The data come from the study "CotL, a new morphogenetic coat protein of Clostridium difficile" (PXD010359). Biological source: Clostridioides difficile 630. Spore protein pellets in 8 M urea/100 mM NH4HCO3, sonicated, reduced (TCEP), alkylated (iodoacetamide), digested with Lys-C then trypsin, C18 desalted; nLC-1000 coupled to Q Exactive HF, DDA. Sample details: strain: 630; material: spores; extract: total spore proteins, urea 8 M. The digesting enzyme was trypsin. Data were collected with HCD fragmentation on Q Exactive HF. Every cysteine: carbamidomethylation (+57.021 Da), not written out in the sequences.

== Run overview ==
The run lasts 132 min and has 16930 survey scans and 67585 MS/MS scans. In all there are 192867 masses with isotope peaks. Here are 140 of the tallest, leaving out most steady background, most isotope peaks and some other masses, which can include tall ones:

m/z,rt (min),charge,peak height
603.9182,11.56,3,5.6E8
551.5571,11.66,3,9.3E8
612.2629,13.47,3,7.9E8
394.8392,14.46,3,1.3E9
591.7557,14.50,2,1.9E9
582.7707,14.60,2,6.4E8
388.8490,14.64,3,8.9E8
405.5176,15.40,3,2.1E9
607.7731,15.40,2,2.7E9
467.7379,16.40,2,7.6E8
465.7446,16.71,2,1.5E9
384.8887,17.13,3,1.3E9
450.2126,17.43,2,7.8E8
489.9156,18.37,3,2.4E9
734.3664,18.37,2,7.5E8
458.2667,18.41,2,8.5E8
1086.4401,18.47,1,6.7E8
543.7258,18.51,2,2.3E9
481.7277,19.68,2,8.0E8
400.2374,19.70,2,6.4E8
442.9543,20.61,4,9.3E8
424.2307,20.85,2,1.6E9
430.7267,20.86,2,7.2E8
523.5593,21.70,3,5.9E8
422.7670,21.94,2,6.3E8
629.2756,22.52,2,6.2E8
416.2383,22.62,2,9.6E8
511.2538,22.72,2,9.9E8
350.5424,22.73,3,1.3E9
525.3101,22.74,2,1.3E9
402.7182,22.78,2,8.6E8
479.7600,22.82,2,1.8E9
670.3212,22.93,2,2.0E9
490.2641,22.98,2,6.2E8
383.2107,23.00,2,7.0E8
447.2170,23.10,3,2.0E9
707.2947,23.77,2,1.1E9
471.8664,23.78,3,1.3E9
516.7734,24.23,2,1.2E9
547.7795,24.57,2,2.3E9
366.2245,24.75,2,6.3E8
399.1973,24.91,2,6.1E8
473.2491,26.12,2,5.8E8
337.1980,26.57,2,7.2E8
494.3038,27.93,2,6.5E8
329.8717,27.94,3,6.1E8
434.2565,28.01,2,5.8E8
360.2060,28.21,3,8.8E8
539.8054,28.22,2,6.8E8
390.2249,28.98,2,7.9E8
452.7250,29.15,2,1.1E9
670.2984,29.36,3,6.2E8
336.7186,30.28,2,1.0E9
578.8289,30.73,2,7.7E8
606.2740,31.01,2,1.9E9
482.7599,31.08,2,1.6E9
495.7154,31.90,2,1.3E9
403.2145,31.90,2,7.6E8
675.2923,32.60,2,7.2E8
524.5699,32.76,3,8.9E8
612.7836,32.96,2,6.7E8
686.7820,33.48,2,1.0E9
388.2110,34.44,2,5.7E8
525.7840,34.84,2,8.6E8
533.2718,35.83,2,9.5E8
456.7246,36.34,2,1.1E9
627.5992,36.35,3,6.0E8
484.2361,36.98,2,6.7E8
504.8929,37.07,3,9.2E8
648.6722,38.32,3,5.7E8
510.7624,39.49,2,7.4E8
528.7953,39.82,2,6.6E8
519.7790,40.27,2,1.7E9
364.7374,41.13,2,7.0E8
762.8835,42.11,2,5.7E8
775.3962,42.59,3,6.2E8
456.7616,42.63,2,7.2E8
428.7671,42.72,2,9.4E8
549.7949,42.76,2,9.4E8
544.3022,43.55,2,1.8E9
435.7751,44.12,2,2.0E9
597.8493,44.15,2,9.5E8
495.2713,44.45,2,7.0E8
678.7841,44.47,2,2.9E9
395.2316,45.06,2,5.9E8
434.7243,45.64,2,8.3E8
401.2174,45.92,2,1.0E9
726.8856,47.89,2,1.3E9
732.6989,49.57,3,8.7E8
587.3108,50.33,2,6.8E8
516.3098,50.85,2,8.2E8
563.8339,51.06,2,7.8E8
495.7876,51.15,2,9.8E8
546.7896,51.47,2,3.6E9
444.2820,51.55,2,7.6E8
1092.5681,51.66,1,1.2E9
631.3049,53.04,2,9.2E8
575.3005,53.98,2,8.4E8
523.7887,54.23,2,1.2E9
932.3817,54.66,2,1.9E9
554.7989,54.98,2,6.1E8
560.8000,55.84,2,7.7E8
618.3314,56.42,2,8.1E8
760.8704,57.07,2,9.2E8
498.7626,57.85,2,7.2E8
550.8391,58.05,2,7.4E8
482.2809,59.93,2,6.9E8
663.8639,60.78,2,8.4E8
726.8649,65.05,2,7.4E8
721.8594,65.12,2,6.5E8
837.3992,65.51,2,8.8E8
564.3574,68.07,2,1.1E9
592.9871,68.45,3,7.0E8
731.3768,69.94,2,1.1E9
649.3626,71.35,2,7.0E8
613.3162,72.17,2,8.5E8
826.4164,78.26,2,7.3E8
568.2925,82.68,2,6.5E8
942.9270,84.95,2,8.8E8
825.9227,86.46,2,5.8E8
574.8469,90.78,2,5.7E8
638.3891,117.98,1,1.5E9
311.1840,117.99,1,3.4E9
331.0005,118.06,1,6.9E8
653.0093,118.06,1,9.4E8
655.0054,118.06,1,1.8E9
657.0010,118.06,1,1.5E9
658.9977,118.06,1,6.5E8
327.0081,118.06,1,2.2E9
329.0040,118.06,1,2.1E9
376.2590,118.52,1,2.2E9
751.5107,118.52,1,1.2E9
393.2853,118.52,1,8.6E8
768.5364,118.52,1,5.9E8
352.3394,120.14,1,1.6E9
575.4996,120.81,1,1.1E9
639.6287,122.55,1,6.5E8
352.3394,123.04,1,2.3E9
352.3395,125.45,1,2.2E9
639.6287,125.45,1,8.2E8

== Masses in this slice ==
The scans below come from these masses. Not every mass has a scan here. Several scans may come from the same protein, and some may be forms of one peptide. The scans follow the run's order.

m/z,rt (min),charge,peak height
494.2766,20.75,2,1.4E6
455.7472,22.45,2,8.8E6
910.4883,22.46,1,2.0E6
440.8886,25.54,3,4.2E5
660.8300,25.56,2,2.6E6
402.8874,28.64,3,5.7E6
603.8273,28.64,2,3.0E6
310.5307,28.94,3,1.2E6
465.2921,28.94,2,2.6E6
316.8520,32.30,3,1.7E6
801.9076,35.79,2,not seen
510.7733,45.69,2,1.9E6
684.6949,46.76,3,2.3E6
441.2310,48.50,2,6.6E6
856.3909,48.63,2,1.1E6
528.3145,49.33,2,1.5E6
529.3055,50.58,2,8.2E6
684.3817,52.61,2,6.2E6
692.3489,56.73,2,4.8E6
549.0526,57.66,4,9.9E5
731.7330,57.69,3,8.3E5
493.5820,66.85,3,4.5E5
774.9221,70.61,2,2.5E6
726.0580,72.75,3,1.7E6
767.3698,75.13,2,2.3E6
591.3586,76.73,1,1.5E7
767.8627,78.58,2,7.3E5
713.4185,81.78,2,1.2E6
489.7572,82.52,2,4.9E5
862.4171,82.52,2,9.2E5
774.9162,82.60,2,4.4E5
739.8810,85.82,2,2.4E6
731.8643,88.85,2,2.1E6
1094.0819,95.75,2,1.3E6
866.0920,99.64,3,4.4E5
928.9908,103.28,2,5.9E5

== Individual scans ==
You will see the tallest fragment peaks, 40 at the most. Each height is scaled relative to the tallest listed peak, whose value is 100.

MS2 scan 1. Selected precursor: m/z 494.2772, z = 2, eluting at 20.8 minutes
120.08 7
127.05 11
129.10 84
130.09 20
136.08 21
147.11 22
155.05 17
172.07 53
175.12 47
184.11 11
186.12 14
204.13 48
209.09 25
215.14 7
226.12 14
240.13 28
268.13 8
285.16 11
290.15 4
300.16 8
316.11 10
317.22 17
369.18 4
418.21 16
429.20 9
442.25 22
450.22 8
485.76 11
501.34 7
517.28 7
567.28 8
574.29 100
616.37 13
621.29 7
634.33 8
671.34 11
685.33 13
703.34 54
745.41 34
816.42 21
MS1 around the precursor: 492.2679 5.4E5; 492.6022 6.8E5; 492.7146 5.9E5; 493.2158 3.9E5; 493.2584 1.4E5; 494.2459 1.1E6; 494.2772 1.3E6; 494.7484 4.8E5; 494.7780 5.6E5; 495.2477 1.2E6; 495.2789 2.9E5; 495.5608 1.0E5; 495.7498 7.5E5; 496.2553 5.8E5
Peak annotations:
129.10 y1-H2O
204.13 y2
745.41 y7
147.11 y1
130.09 y1-NH3
317.22 y3
226.12 b2-NH3
186.12 y2-H2O
616.37 y6
671.34 b6
485.76 precursor-NH3++
316.11 EDA internal
429.20 EDAL internal
300.16 DAL internal
501.34 y5
Peptide: NKEDALIGK
Estimated confidence: very strong, 99%

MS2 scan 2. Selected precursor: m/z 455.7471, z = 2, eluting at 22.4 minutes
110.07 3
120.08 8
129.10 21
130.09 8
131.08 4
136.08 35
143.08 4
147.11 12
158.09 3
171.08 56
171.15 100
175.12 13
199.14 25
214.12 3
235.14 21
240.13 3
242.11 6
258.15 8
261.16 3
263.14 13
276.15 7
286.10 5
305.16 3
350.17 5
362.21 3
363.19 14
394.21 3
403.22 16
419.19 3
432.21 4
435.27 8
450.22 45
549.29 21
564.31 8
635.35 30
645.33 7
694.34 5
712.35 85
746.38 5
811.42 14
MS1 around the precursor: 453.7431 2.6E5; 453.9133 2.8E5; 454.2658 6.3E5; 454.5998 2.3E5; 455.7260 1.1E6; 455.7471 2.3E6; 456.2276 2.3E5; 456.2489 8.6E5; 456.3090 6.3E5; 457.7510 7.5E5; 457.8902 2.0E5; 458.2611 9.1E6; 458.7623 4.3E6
Peak annotations:
171.15 a2
712.35 y6
450.22 y4
136.08 immonium Y
199.14 b2
549.29 y5
129.10 y1-H2O
235.14 VY-CO internal
811.42 y7
363.19 y3
263.14 VY internal
147.11 y1
258.15 y2-H2O
130.09 y1-NH3
276.15 y2
350.17 YVS internal
694.34 y6-H2O
432.21 y4-H2O
362.21 b3
Peptide: VVYVSSEK
Estimated confidence: very strong, 99%

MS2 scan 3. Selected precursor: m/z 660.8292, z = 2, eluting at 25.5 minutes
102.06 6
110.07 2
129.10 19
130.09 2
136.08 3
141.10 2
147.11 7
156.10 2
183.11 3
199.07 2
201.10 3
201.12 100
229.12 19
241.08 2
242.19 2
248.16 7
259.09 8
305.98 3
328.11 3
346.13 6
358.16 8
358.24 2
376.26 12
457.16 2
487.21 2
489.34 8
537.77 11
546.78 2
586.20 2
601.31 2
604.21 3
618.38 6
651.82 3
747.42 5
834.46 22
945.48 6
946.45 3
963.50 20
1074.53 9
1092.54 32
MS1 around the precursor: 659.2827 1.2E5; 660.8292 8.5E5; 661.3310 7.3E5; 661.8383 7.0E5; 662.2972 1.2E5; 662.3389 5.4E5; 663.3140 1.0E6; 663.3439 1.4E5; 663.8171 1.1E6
Peak annotations:
201.12 a2
1092.54 y9
834.46 y7
963.50 y8
229.12 b2
129.10 y1-H2O
376.26 y3
537.77 y9-H2O++
1074.53 y9-H2O
358.16 b3
259.09 EE internal
489.34 y4
147.11 y1
248.16 y2
346.13 EES internal
945.48 y8-H2O
102.06 immonium E
618.38 y5
747.42 y6
651.82 precursor-H2O++
328.11 EES-H2O internal
241.08 EE-H2O internal
130.09 y1-NH3
546.78 y9++
487.21 b4
242.19 IK internal
358.24 y3-H2O
Peptide: DIEESEEIKTK
Estimated confidence: very strong, 99%

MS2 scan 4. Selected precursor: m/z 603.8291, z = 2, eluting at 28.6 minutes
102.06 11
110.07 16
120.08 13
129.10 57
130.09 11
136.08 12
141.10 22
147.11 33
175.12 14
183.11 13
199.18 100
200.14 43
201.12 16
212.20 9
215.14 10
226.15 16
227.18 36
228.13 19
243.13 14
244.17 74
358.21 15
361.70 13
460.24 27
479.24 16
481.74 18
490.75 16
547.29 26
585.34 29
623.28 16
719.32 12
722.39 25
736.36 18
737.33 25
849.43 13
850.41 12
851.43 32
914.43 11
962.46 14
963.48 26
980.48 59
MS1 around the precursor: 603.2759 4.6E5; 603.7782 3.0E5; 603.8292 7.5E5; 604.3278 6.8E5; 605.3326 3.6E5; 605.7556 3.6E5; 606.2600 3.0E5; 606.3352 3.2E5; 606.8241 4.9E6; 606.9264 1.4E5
Peak annotations:
199.18 a2
244.17 y2
980.48 y8
129.10 y1-H2O
200.14 NL-CO internal
227.18 b2
147.11 y1
851.43 y7
585.34 y5
547.29 y9++
963.48 b8
722.39 y6
228.13 NL internal
481.74 y8-H2O++
736.36 b6
110.07 immonium H
479.24 HNLN internal
490.75 y8++
226.15 y2-H2O
358.21 y3
243.13 LE internal
962.46 y8-H2O
361.70 y6++
130.09 y1-NH3
102.06 immonium E
215.14 LE-CO internal
Peptide: LLEEHNLNPK
Estimated confidence: very strong, 99%

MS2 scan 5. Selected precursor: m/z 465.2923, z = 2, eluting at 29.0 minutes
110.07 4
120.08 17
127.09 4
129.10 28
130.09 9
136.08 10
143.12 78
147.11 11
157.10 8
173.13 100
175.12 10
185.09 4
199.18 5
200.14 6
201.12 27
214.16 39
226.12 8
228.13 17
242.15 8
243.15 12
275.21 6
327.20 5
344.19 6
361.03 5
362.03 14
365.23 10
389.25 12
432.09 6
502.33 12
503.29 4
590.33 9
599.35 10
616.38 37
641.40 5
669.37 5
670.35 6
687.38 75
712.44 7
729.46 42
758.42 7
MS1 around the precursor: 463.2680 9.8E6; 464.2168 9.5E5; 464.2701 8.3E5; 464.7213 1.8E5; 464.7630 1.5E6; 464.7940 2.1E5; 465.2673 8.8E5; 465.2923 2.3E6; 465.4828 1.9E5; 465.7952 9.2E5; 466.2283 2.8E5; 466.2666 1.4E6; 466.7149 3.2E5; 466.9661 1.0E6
Peak annotations:
173.13 a2
729.46 y6
616.38 y5
129.10 y1-H2O
201.12 b2
228.13 IN internal
389.25 y3
243.15 NK internal
502.33 y4
147.11 y1
599.35 y5-NH3
365.23 y6++
130.09 y1-NH3
275.21 y2
200.14 IN-CO internal
Peptide: SLININKK
Estimated confidence: very strong, 99%

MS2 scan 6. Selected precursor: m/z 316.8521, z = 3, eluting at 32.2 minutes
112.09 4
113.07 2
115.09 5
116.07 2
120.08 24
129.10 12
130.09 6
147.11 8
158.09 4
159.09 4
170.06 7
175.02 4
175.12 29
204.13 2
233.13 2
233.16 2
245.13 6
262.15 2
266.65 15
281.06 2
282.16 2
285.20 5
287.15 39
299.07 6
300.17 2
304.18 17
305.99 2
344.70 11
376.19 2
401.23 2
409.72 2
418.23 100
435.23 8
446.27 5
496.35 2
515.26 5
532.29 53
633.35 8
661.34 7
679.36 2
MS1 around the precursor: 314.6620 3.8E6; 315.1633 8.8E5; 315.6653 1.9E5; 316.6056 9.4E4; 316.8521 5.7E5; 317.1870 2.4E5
Peak annotations:
418.23 y6++
532.29 y4
175.12 y1
120.08 immonium F
304.18 FR internal
266.65 y4++
344.70 y5++
435.23 y3
515.26 y4-NH3
158.09 y1-NH3
112.09 immonium R-NH3
409.72 y6-NH3++
401.23 FRP internal
233.16 a2
Peptide: IFRPPYR
Estimated confidence: very strong, 99%

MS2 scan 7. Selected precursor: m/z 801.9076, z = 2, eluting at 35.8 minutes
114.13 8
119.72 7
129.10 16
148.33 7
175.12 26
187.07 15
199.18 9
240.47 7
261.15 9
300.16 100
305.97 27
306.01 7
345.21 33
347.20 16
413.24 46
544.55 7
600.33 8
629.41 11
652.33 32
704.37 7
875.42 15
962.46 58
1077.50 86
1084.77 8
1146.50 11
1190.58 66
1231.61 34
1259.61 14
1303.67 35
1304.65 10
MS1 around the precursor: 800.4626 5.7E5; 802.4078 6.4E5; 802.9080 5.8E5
Peak annotations:
300.16 b3
1077.50 y10
1190.58 y11
962.46 y9
413.24 b4
1303.67 y12
652.33 y12++
175.12 y1
347.20 y3
875.42 y8
187.07 b2
704.37 y6
Peptide: DAILIDSGNNKDTAR
Estimated confidence: very strong, 99%

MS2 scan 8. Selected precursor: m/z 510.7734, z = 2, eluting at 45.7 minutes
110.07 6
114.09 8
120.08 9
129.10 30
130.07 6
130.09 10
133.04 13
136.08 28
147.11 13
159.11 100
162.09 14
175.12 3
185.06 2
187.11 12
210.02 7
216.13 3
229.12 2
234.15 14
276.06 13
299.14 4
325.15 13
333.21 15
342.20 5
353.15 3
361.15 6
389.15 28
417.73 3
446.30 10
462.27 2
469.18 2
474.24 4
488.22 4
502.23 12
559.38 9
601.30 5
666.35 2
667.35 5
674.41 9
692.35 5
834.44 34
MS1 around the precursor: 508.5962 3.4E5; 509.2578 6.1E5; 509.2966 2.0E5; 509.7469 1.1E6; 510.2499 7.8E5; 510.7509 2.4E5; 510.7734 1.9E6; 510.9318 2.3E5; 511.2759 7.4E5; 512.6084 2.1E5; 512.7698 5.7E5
Peak annotations:
159.11 a2
834.44 y7
129.10 y1-H2O
389.15 CDI internal
333.21 y3
234.15 y2
133.04 immonium C(cam)
276.06 CD internal
147.11 y1
187.11 b2
502.23 CDII internal
446.30 y4
130.09 y1-NH3
674.41 y6
559.38 y5
342.20 DII internal
488.22 VCDI internal
417.73 y7++
216.13 y2-H2O
229.12 DI internal
Peptide: SVCDIIVSK
Estimated confidence: very strong, 99%

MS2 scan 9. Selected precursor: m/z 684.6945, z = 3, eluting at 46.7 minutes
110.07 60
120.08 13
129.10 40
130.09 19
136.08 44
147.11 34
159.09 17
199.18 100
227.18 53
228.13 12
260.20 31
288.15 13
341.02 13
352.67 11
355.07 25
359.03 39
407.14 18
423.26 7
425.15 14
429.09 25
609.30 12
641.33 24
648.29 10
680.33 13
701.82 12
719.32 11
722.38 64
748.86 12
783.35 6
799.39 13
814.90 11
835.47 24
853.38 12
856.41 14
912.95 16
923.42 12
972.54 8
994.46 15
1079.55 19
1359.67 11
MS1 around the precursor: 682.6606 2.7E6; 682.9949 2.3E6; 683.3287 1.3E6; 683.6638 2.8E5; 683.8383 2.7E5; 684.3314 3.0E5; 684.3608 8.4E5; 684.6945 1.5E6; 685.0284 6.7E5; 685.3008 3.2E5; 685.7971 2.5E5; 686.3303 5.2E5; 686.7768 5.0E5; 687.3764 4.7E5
Peak annotations:
199.18 a2
722.38 y7
110.07 immonium H
227.18 b2
136.08 immonium Y
129.10 y1-H2O
147.11 y1
260.20 y2
835.47 y8
130.09 y1-NH3
1079.55 b10
912.95 y17++
856.41 y16++
799.39 y15++
680.33 y13++
228.13 IN internal
748.86 y14++
814.90 b16++
1359.67 y13
972.54 y9
423.26 y3
Peptide: LIINTHSNADHIGGNAYLK with an M+1 precursor
Estimated confidence: very strong, 99%

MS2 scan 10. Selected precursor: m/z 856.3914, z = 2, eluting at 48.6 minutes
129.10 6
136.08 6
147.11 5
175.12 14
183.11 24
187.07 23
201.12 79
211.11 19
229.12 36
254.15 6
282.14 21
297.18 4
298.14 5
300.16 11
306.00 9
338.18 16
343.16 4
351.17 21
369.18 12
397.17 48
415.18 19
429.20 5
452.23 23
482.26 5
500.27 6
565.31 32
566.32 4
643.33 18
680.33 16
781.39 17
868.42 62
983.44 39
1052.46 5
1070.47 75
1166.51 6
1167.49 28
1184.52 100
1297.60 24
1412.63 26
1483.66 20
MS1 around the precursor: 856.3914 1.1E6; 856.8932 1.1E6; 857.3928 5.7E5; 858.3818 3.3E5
Peak annotations:
1184.52 y10
201.12 a2
1070.47 y9
868.42 y7
397.17 b4-H2O
983.44 y8
229.12 b2
565.31 y4
1167.49 y10-NH3
1412.63 y12
1297.60 y11
452.23 y3
187.07 AD internal
282.14 b3-H2O
1483.66 y13
415.18 b4
211.11 b2-H2O
781.39 y6
680.33 y5
338.18 y2
175.12 y1
300.16 b3
1166.51 y10-H2O
136.08 immonium Y
1052.46 y9-H2O
343.16 DLN internal
Peptide: EVADLNSDSTDLNYR
Estimated confidence: very strong, 99%

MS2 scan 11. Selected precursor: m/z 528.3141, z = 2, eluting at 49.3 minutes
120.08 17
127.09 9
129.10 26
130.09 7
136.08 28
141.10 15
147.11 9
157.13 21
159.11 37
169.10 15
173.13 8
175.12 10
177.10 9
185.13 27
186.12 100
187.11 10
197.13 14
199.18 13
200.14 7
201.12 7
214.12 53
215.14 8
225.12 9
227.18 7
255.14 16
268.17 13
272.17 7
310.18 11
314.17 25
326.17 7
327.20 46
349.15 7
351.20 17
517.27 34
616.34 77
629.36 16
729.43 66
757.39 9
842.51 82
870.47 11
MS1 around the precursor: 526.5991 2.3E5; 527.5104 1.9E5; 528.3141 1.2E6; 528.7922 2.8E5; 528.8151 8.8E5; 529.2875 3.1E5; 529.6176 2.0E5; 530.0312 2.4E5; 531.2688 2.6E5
Peak annotations:
186.12 a2
842.51 y8
616.34 y6
729.43 y7
214.12 b2
327.20 b3
159.11 VS-CO internal
517.27 y5
255.14 y2-NH3
169.10 VS-H2O internal
199.18 LI-CO internal
310.18 b3-NH3
187.11 VS internal
175.12 y1
272.17 y2
227.18 LI internal
Peptide: NVLIVSASPR
Estimated confidence: very strong, 99%

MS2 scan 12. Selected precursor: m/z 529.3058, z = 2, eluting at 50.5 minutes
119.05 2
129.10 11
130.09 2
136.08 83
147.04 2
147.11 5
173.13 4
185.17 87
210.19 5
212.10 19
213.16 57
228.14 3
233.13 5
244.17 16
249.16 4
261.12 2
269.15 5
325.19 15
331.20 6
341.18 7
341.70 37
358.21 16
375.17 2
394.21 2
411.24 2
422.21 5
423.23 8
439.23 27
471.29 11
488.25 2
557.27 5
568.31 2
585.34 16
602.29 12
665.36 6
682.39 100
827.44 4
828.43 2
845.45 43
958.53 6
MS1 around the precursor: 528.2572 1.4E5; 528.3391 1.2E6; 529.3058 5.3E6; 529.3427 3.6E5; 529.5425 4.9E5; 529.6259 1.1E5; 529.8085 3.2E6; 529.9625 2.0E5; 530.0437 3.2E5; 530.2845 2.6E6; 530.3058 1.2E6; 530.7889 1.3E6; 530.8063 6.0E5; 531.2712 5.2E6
Peak annotations:
682.39 y6
185.17 a2
136.08 immonium Y
213.16 b2
845.45 y7
341.70 y6++
439.23 PNLN internal
212.10 PN internal
244.17 y2
358.21 y3
325.19 PNL internal
129.10 y1-H2O
471.29 y4
423.23 y7++
341.18 y3-NH3
958.53 y8
665.36 y6-NH3
147.11 y1
233.13 YP-CO internal
228.14 NL internal
261.12 YP internal
568.31 y5-NH3
375.17 YPN internal
130.09 y1-NH3
Peptide: VLYPNLNPK
Estimated confidence: very strong, 99%

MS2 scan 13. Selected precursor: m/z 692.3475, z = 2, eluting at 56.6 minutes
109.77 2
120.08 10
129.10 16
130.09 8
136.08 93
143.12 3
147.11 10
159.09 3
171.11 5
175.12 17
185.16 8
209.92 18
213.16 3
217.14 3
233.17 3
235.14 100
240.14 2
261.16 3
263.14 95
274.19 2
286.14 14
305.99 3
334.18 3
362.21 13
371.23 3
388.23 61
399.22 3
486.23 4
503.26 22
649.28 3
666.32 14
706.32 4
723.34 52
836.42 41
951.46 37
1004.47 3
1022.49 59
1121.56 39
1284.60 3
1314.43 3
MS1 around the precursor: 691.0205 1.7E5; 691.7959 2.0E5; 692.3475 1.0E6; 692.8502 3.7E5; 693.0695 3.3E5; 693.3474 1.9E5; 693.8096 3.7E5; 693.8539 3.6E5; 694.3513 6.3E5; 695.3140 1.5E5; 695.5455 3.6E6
Peak annotations: -
Peptide: unassigned

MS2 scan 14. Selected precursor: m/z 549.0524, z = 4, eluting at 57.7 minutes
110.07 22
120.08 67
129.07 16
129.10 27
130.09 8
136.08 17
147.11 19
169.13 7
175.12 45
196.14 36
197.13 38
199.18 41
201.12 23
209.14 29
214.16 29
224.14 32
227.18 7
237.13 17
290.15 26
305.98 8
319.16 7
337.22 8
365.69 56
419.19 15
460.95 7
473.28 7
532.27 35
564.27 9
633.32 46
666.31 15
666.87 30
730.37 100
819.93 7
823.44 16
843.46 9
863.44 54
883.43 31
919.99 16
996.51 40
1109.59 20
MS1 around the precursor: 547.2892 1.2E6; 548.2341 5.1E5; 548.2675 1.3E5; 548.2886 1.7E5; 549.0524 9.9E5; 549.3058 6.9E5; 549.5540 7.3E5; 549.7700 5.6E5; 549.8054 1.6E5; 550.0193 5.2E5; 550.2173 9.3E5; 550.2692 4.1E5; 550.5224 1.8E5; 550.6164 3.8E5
Peak annotations:
730.37 y6
365.69 y6++
863.44 y15++
633.32 y5
175.12 y1
199.18 II-CO internal
532.27 y4
224.14 b2-H2O
666.87 b12-H2O++
214.16 a2
290.15 y2
201.12 IS internal
919.99 y16++
419.19 y3
843.46 y7
337.22 b3-H2O
227.18 II internal
819.93 y14++
Peptide: QIIISSDRPPKDIPTLEDR
Estimated confidence: very strong, 99%

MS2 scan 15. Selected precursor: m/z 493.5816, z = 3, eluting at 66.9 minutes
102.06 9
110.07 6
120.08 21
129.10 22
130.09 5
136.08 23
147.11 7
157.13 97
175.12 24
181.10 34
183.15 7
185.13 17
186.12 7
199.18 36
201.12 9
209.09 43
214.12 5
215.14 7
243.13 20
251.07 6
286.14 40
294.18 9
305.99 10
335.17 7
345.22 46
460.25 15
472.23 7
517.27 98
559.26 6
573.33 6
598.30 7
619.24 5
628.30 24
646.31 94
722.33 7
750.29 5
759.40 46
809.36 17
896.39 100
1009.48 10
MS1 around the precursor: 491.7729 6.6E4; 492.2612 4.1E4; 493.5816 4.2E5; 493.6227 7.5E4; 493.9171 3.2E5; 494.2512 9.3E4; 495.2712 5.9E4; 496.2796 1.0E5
Peak annotations:
896.39 y8
157.13 a2
286.14 LGD internal
136.08 immonium Y
129.10 y1-H2O
185.13 b2
809.36 y7
1009.48 y9
335.17 y3
722.33 y6
147.11 y1
472.23 y4
110.07 immonium H
559.26 y5
130.09 y1-NH3
Peptide: ALGDLISSYSHGMK
Estimated confidence: very strong, 99%

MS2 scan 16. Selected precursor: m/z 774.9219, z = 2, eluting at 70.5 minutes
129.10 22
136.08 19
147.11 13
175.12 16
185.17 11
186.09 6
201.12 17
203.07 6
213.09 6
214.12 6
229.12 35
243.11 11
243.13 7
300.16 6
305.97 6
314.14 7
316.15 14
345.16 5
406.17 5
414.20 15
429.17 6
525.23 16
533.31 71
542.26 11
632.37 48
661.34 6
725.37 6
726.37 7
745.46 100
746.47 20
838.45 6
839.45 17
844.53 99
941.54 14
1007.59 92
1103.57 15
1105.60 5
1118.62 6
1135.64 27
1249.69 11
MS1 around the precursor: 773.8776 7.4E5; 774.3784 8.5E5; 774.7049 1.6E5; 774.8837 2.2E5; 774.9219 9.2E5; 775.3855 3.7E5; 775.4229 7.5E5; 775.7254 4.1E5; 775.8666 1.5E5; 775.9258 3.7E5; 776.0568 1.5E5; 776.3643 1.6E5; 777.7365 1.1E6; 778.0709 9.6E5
Peak annotations:
745.46 y7
844.53 y8
1007.59 y9
533.31 y5
632.37 y6
229.12 b2
1135.64 y10
136.08 immonium Y
201.12 a2
175.12 y1
525.23 b5-NH3
414.20 b4
243.11 NQ internal
1249.69 y11
542.26 b5
1118.62 y10-NH3
186.09 AN internal
429.17 DANQ internal
300.16 b3
406.17 NQY internal
Peptide: LDANQYVLVGSTIR
Estimated confidence: very strong, 99%

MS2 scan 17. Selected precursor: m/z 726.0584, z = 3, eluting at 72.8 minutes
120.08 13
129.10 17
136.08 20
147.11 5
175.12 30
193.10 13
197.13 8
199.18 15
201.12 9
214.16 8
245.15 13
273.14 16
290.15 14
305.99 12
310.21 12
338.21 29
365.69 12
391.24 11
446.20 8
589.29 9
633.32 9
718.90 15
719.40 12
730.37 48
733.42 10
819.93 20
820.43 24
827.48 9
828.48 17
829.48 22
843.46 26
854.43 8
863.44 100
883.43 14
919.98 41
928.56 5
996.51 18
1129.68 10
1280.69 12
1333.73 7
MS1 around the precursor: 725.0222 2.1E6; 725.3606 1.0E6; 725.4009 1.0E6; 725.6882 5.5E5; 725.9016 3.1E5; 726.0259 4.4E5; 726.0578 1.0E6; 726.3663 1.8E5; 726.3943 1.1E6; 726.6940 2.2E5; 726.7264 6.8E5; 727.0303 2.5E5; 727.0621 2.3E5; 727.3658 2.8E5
Compared with scan 14, this peptide measures about 17.03 Da lighter. Recurring here: scan 14's y2, y5, y6, y6++, y7, y14++, y15++ and y16++.
Peak annotations:
863.44 y15++
730.37 y6
919.98 y16++
175.12 y1
338.21 b3
843.46 y7
820.43 y14++ isotope
819.93 y14++
718.90 y12++
290.15 y2
310.21 a3
365.69 y6++
1280.69 y11
201.12 IS internal
633.32 y5
197.13 a2
446.20 SSDR internal
1333.73 b12
Peptide: [-17.0265]-QIIISSDRPPKDIPTLEDR
Estimated confidence: very strong, 99%

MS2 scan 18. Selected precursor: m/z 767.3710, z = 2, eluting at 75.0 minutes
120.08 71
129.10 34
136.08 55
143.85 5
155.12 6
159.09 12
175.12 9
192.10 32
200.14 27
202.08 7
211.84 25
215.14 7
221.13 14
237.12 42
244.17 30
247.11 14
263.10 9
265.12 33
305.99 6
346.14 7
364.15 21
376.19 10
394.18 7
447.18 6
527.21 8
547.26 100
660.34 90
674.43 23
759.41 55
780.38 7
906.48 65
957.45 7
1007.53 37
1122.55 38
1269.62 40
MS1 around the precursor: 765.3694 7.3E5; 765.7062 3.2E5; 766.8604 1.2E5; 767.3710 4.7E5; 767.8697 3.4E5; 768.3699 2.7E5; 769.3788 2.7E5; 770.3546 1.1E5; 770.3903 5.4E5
Peak annotations:
547.26 y5
660.34 y6
120.08 immonium F
906.48 y8
136.08 immonium Y
759.41 y7
237.12 a2
1269.62 y11
1122.55 y10
1007.53 y9
265.12 b2
364.15 TFD internal
247.11 b2-H2O
376.19 y3
175.12 y1
263.10 FD internal
527.21 b4
346.14 TFD-H2O internal
394.18 b3-H2O
Peptide: YTFDTFVIGNSNR
Estimated confidence: very strong, 99%

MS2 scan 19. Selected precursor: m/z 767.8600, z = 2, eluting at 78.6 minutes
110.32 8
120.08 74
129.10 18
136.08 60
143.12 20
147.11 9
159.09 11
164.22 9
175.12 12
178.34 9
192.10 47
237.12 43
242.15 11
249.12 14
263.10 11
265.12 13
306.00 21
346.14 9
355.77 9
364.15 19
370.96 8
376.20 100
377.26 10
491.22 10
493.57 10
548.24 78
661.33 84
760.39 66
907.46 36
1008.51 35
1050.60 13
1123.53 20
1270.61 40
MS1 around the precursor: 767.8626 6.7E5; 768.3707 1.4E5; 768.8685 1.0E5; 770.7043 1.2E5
Against scan 18, the neutral mass is about 0.98 Da heavier. The peaks in common include that scan's b2, y1 and y3. Shifted by that mass: scan 18's y5 to 548.24, y6 to 661.33, y7 to 760.39, y8 to 907.46, y9 to 1008.51.
Peak annotations:
376.20 y3
661.33 y6
548.24 y5
120.08 immonium F
760.39 y7
136.08 immonium Y
237.12 a2
1270.61 y11
907.46 y8
1008.51 y9
1123.53 y10
364.15 TFD internal
249.12 TF internal
265.12 b2
175.12 y1
263.10 FD internal
491.22 y4
346.14 TFD-H2O internal
Peptide: YTFDTFVIGN[+0.9840]SNR
Estimated confidence: strong, 95%
Next best: YTFDTFVIGNSN[+0.9840]R (very weak, 5%)

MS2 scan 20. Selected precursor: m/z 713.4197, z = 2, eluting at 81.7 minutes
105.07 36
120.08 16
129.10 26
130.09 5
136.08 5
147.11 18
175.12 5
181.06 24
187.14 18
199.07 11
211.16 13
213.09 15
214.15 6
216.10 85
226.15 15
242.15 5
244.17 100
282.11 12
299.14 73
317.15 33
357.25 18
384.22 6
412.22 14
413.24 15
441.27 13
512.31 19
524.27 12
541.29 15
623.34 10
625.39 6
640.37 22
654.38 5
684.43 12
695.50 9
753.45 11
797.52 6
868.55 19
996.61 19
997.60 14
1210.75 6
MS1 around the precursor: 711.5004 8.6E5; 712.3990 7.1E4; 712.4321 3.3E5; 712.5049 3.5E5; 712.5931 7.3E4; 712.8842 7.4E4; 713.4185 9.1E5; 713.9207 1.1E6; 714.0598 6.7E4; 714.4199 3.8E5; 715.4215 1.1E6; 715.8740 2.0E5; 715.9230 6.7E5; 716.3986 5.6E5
Peak annotations:
244.17 y2
216.10 b2
299.14 b3-H2O
317.15 b3
129.10 y1-H2O
996.61 y9
868.55 y8
357.25 y3
147.11 y1
226.15 y2-H2O
413.24 ALEV internal
412.22 b4-H2O
441.27 LEVV internal
684.43 y6
199.07 b2-NH3
797.52 y7
214.15 IQ-CO internal
1210.75 y11
130.09 y1-NH3
242.15 IQ internal
Peptide: SQTIQALEVVIPK
Estimated confidence: very strong, 99%

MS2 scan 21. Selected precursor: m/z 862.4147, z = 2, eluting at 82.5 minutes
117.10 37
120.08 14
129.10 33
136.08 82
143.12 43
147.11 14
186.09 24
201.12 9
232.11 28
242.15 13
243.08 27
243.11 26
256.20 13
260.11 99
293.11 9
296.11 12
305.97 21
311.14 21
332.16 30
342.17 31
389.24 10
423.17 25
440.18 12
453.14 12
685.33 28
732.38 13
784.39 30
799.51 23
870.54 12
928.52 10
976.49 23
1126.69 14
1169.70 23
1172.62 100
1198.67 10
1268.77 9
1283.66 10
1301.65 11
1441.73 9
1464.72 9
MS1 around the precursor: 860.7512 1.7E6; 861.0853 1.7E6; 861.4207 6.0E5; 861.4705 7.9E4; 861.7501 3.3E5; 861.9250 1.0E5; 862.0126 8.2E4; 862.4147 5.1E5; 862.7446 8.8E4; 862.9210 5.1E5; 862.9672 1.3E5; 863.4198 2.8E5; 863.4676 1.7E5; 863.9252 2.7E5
Peak annotations:
1172.62 y10
260.11 b2
136.08 immonium Y
129.10 y1-H2O
685.33 PVMIDE internal
232.11 a2
423.17 b3
976.49 y8
147.11 y1
732.38 y6
453.14 CYE internal
1301.65 y11
1283.66 y11-H2O
389.24 y3
1464.72 y12
293.11 YE internal
Peptide: VCYEPVMIDEVIEK
Estimated confidence: very strong, 99%

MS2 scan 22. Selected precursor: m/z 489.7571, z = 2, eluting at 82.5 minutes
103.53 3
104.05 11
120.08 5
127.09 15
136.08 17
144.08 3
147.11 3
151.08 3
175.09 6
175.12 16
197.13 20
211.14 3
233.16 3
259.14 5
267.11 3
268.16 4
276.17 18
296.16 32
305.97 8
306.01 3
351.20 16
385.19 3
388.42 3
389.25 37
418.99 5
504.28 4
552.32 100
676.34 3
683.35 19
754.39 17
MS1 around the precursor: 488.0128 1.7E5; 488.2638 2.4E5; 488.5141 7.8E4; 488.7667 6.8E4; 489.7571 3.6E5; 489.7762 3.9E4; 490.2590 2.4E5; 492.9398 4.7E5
Peak annotations:
552.32 y4
389.25 y3
296.16 b3
197.13 a2
683.35 y5
276.17 y2
754.39 y6
136.08 immonium Y
175.12 y1
104.05 immonium M
259.14 y2-NH3
268.16 a3
Peptide: [-17.0265]-QIAMYLTR
Estimated confidence: very strong, 99%

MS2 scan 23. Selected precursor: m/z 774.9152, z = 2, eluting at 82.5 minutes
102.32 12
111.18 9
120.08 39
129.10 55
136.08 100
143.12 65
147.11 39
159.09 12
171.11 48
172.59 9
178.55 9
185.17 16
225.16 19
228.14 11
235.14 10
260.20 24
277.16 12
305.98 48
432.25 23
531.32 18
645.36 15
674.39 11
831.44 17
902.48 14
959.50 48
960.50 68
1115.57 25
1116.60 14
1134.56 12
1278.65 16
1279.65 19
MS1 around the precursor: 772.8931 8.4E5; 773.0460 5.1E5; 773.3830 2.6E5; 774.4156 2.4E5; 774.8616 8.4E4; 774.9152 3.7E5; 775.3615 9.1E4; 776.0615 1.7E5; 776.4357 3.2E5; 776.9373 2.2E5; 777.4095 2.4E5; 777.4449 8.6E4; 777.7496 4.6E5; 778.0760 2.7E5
Peak annotations:
136.08 immonium Y
960.50 y9 isotope
143.12 a2
129.10 y1-H2O
959.50 y9
171.11 b2
147.11 y1
1115.57 y11
260.20 y2
432.25 y4
1279.65 y12 isotope
531.32 y5
831.44 y7
1278.65 y12
645.36 y6
1116.60 b11
902.48 y8
159.09 immonium W
228.14 VGA internal
Peptide: GIVYGVGAWNVGDIK with an M+1 precursor
Estimated confidence: very strong, 99%

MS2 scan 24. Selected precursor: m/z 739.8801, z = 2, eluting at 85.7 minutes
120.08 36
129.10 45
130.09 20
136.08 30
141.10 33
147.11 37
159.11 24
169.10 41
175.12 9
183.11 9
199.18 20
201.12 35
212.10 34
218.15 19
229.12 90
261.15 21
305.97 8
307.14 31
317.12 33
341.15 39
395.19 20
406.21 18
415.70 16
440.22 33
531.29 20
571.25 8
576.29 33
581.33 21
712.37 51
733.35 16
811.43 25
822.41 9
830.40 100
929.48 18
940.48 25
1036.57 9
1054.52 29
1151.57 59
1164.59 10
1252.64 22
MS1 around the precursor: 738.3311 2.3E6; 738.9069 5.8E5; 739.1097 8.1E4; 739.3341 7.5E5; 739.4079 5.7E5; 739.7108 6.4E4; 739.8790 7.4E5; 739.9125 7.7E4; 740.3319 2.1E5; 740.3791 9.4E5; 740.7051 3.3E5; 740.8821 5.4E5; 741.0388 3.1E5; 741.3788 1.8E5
Peak annotations:
229.12 b2
1151.57 y10
712.37 y6
129.10 y1-H2O
341.15 PNE internal
147.11 y1
201.12 a2
212.10 PN internal
440.22 VPNE internal
576.29 y10++
136.08 immonium Y
1054.52 y9
811.43 y7
940.48 y8
581.33 y5
130.09 y1-NH3
218.15 y2
571.25 PNEVM internal
Peptide: IDVPNEVMSYIAK
Estimated confidence: very strong, 99%

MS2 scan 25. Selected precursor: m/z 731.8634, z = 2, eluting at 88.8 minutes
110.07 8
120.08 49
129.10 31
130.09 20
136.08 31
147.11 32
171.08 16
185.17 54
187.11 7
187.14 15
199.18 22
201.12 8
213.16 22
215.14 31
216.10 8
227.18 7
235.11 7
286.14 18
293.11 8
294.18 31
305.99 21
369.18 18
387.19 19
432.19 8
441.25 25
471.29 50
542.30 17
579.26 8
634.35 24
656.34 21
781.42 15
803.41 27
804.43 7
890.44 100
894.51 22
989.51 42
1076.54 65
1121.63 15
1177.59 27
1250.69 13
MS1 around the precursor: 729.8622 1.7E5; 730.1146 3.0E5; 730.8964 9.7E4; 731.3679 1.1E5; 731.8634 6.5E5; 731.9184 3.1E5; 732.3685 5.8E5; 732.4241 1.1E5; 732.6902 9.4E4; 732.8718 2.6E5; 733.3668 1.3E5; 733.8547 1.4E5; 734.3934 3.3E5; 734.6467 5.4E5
Peak annotations:
890.44 y7
1076.54 y9
120.08 immonium F
989.51 y8
147.11 y1
215.14 LT internal
294.18 y2
129.10 y1-H2O
1177.59 y10
803.41 y6
441.25 y3
656.34 y5
130.09 y1-NH3
387.19 b4
369.18 b4-H2O
286.14 b3
542.30 y4
187.14 LT-CO internal
216.10 NT internal
187.11 SV internal
235.11 SF internal
Peptide: GDLTSVSFNTFFK
Estimated confidence: very strong, 99%
Probably co-isolated: VLEGGILFYPNLK (2+), giving b2 213.16, y4 471.29, y5 634.35, y6 781.42, y7 894.51, y10 1121.63

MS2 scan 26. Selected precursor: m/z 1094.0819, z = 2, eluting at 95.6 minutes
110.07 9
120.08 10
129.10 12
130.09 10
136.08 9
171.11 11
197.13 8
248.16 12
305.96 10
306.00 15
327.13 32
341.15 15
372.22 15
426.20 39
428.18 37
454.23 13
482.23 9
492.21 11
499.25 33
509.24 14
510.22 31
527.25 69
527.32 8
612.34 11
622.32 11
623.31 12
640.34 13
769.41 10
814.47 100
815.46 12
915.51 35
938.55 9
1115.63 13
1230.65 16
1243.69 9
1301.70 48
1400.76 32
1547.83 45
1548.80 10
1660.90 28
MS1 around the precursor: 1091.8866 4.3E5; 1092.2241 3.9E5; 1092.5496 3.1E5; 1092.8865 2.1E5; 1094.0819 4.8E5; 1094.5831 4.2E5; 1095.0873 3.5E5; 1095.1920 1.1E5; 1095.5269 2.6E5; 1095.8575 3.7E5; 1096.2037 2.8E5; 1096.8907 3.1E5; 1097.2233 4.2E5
Peak annotations:
814.47 y7
527.25 b5
1301.70 y12
1547.83 y14
426.20 PDNV internal
428.18 b4
915.51 y8
499.25 a5
327.13 PDN internal
1400.76 y13
510.22 b5-NH3
1660.90 y15
1230.65 y11
341.15 PEN internal
509.24 b5-H2O
640.34 b6
1115.63 y10
454.23 PENI internal
248.16 y2
623.31 b6-NH3
129.10 y1-H2O
622.32 b6-H2O
171.11 a2
612.34 a6
120.08 immonium F
130.09 y1-NH3
Peptide: TPDNVLFVADSLTPENIITK
Estimated confidence: very strong, 99%

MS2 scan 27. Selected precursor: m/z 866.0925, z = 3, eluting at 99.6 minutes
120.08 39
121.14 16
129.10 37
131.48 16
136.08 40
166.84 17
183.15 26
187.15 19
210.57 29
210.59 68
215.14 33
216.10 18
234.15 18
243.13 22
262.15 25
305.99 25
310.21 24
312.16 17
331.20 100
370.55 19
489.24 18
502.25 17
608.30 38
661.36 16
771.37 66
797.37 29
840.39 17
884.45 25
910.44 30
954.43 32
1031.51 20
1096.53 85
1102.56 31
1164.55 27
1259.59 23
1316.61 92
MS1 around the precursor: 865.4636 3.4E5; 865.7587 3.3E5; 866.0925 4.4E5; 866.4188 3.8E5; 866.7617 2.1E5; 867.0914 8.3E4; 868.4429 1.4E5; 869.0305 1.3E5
Peak annotations:
331.20 y3
771.37 y7
136.08 immonium Y
120.08 immonium F
608.30 y6
129.10 y1-H2O
215.14 a2
954.43 b8
1102.56 y10
1164.55 b10
884.45 y8
243.13 b2
1031.51 y9
234.15 y2
840.39 b7
Peptide: IEGYFTENPILESAFLYGGYPSK with an M+1 precursor
Estimated confidence: very strong, 99%

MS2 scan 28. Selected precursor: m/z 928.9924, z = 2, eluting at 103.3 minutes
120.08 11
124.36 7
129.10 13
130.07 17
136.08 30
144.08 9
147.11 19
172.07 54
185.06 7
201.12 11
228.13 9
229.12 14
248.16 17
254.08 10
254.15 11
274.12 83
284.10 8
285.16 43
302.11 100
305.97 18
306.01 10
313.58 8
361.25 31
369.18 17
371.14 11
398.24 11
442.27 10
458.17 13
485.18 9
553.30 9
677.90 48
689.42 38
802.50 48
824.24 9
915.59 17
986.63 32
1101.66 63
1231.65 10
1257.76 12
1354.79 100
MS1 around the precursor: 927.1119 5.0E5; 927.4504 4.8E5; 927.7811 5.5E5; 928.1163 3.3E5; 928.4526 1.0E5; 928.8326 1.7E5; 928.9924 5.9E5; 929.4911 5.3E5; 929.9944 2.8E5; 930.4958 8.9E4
Peak annotations:
1354.79 y13
302.11 b2
274.12 a2
1101.66 y10
677.90 y13++
802.50 y7
689.42 y6
986.63 y9
361.25 y3
147.11 y1
369.18 PGVD internal
915.59 y8
248.16 y2
129.10 y1-H2O
1257.76 y12
371.14 b3-H2O
254.15 PGV internal
442.27 IINT internal
485.18 b4-H2O
228.13 IN internal
553.30 PGVDAI internal
284.10 b2-H2O
Peptide: DWSNPGVDAIINTILTK
Estimated confidence: very strong, 99%

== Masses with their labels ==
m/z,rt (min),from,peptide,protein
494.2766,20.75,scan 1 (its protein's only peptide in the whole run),NKEDALIGK,ispE (rests on one peptide)
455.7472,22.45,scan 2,VVYVSSEK,dnaA
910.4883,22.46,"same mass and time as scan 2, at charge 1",VVYVSSEK,dnaA
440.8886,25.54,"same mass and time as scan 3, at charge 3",DIEESEEIKTK,dnaA
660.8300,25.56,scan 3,DIEESEEIKTK,dnaA
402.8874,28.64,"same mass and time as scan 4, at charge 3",LLEEHNLNPK,"Hydrolase, metallo-beta-lactamase superfamily (Q187B1)"
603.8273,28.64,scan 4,LLEEHNLNPK,"Hydrolase, metallo-beta-lactamase superfamily (Q187B1)"
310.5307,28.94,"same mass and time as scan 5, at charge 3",SLININKK,"Hydrolase, metallo-beta-lactamase superfamily (Q187B1)"
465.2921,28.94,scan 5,SLININKK,"Hydrolase, metallo-beta-lactamase superfamily (Q187B1)"
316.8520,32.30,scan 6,IFRPPYR,Oligosaccharide deacetylase (Q182T7)
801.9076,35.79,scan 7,DAILIDSGNNKDTAR,"Hydrolase, metallo-beta-lactamase superfamily (Q187B1)"
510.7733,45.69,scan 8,SVCDIIVSK,Oligosaccharide deacetylase (Q182T7)
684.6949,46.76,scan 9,LIINTHSNADHIGGNAYLK with an M+1 precursor,"Hydrolase, metallo-beta-lactamase superfamily (Q187B1)"
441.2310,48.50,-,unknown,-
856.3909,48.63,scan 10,EVADLNSDSTDLNYR,dnaA
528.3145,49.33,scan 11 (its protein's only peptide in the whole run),NVLIVSASPR,NADPH-dependent FMN reductase (Q181V4) (rests on one peptide)
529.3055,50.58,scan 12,VLYPNLNPK,dnaA
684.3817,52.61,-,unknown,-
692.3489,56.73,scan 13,unknown,-
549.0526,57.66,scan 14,QIIISSDRPPKDIPTLEDR,dnaA
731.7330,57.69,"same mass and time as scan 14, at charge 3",QIIISSDRPPKDIPTLEDR,dnaA
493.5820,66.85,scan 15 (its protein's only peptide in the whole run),ALGDLISSYSHGMK,"ABC-type transport system, multidrug-family ATP-binding protein (Q188H3) (rests on one peptide)"
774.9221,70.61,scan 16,LDANQYVLVGSTIR,"Hydrolase, metallo-beta-lactamase superfamily (Q187B1)"
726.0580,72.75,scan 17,[-17.0265]-QIIISSDRPPKDIPTLEDR,dnaA
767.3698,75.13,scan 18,YTFDTFVIGNSNR,dnaA
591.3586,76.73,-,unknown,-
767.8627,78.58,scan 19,YTFDTFVIGN[+0.9840]SNR (site uncertain),dnaA
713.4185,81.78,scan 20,SQTIQALEVVIPK,Oligosaccharide deacetylase (Q182T7)
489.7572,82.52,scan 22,[-17.0265]-QIAMYLTR,dnaA
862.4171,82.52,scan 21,VCYEPVMIDEVIEK,"Hydrolase, metallo-beta-lactamase superfamily (Q187B1)"
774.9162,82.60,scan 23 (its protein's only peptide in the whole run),GIVYGVGAWNVGDIK with an M+1 precursor,NADPH-dependent FMN reductase (Q181V4) (rests on one peptide)
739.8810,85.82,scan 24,IDVPNEVMSYIAK,dnaA
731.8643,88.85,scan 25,GDLTSVSFNTFFK,dnaA
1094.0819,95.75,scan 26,TPDNVLFVADSLTPENIITK,"Hydrolase, metallo-beta-lactamase superfamily (Q187B1)"
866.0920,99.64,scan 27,IEGYFTENPILESAFLYGGYPSK with an M+1 precursor,"Hydrolase, metallo-beta-lactamase superfamily (Q187B1)"
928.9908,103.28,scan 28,DWSNPGVDAIINTILTK,Oligosaccharide deacetylase (Q182T7)

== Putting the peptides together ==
- Scans 2, 3, 10, 12, 14, 17, 18, 19, 22, 24 and 25: 9 peptides of Chromosomal replication initiator protein DnaA (dnaA, Q18C85). These scans cover residues 16-28, 83-119, 169-176, 234-252, 286-298, 380-387 and 419-429 of its 439 residues.
- Scans 4, 5, 7, 9, 16, 21, 26 and 27: 8 peptides of Hydrolase, metallo-beta-lactamase superfamily (CD630_18020, Q187B1). These scans cover residues 30-44, 49-77, 89-111, 157-176, 216-223, 235-248 and 257-270 of its 296 residues.
- Scans 6, 8, 20 and 28: 4 peptides of Oligosaccharide deacetylase (CD630_25980, Q182T7). These scans cover residues 152-158, 163-171, 185-201 and 221-233 of its 259 residues.
- Scans 11 and 23: 2 peptides of NADPH-dependent FMN reductase (CD630_31890, Q181V4). These scans cover residues 4-13 and 150-164 of its 179 residues.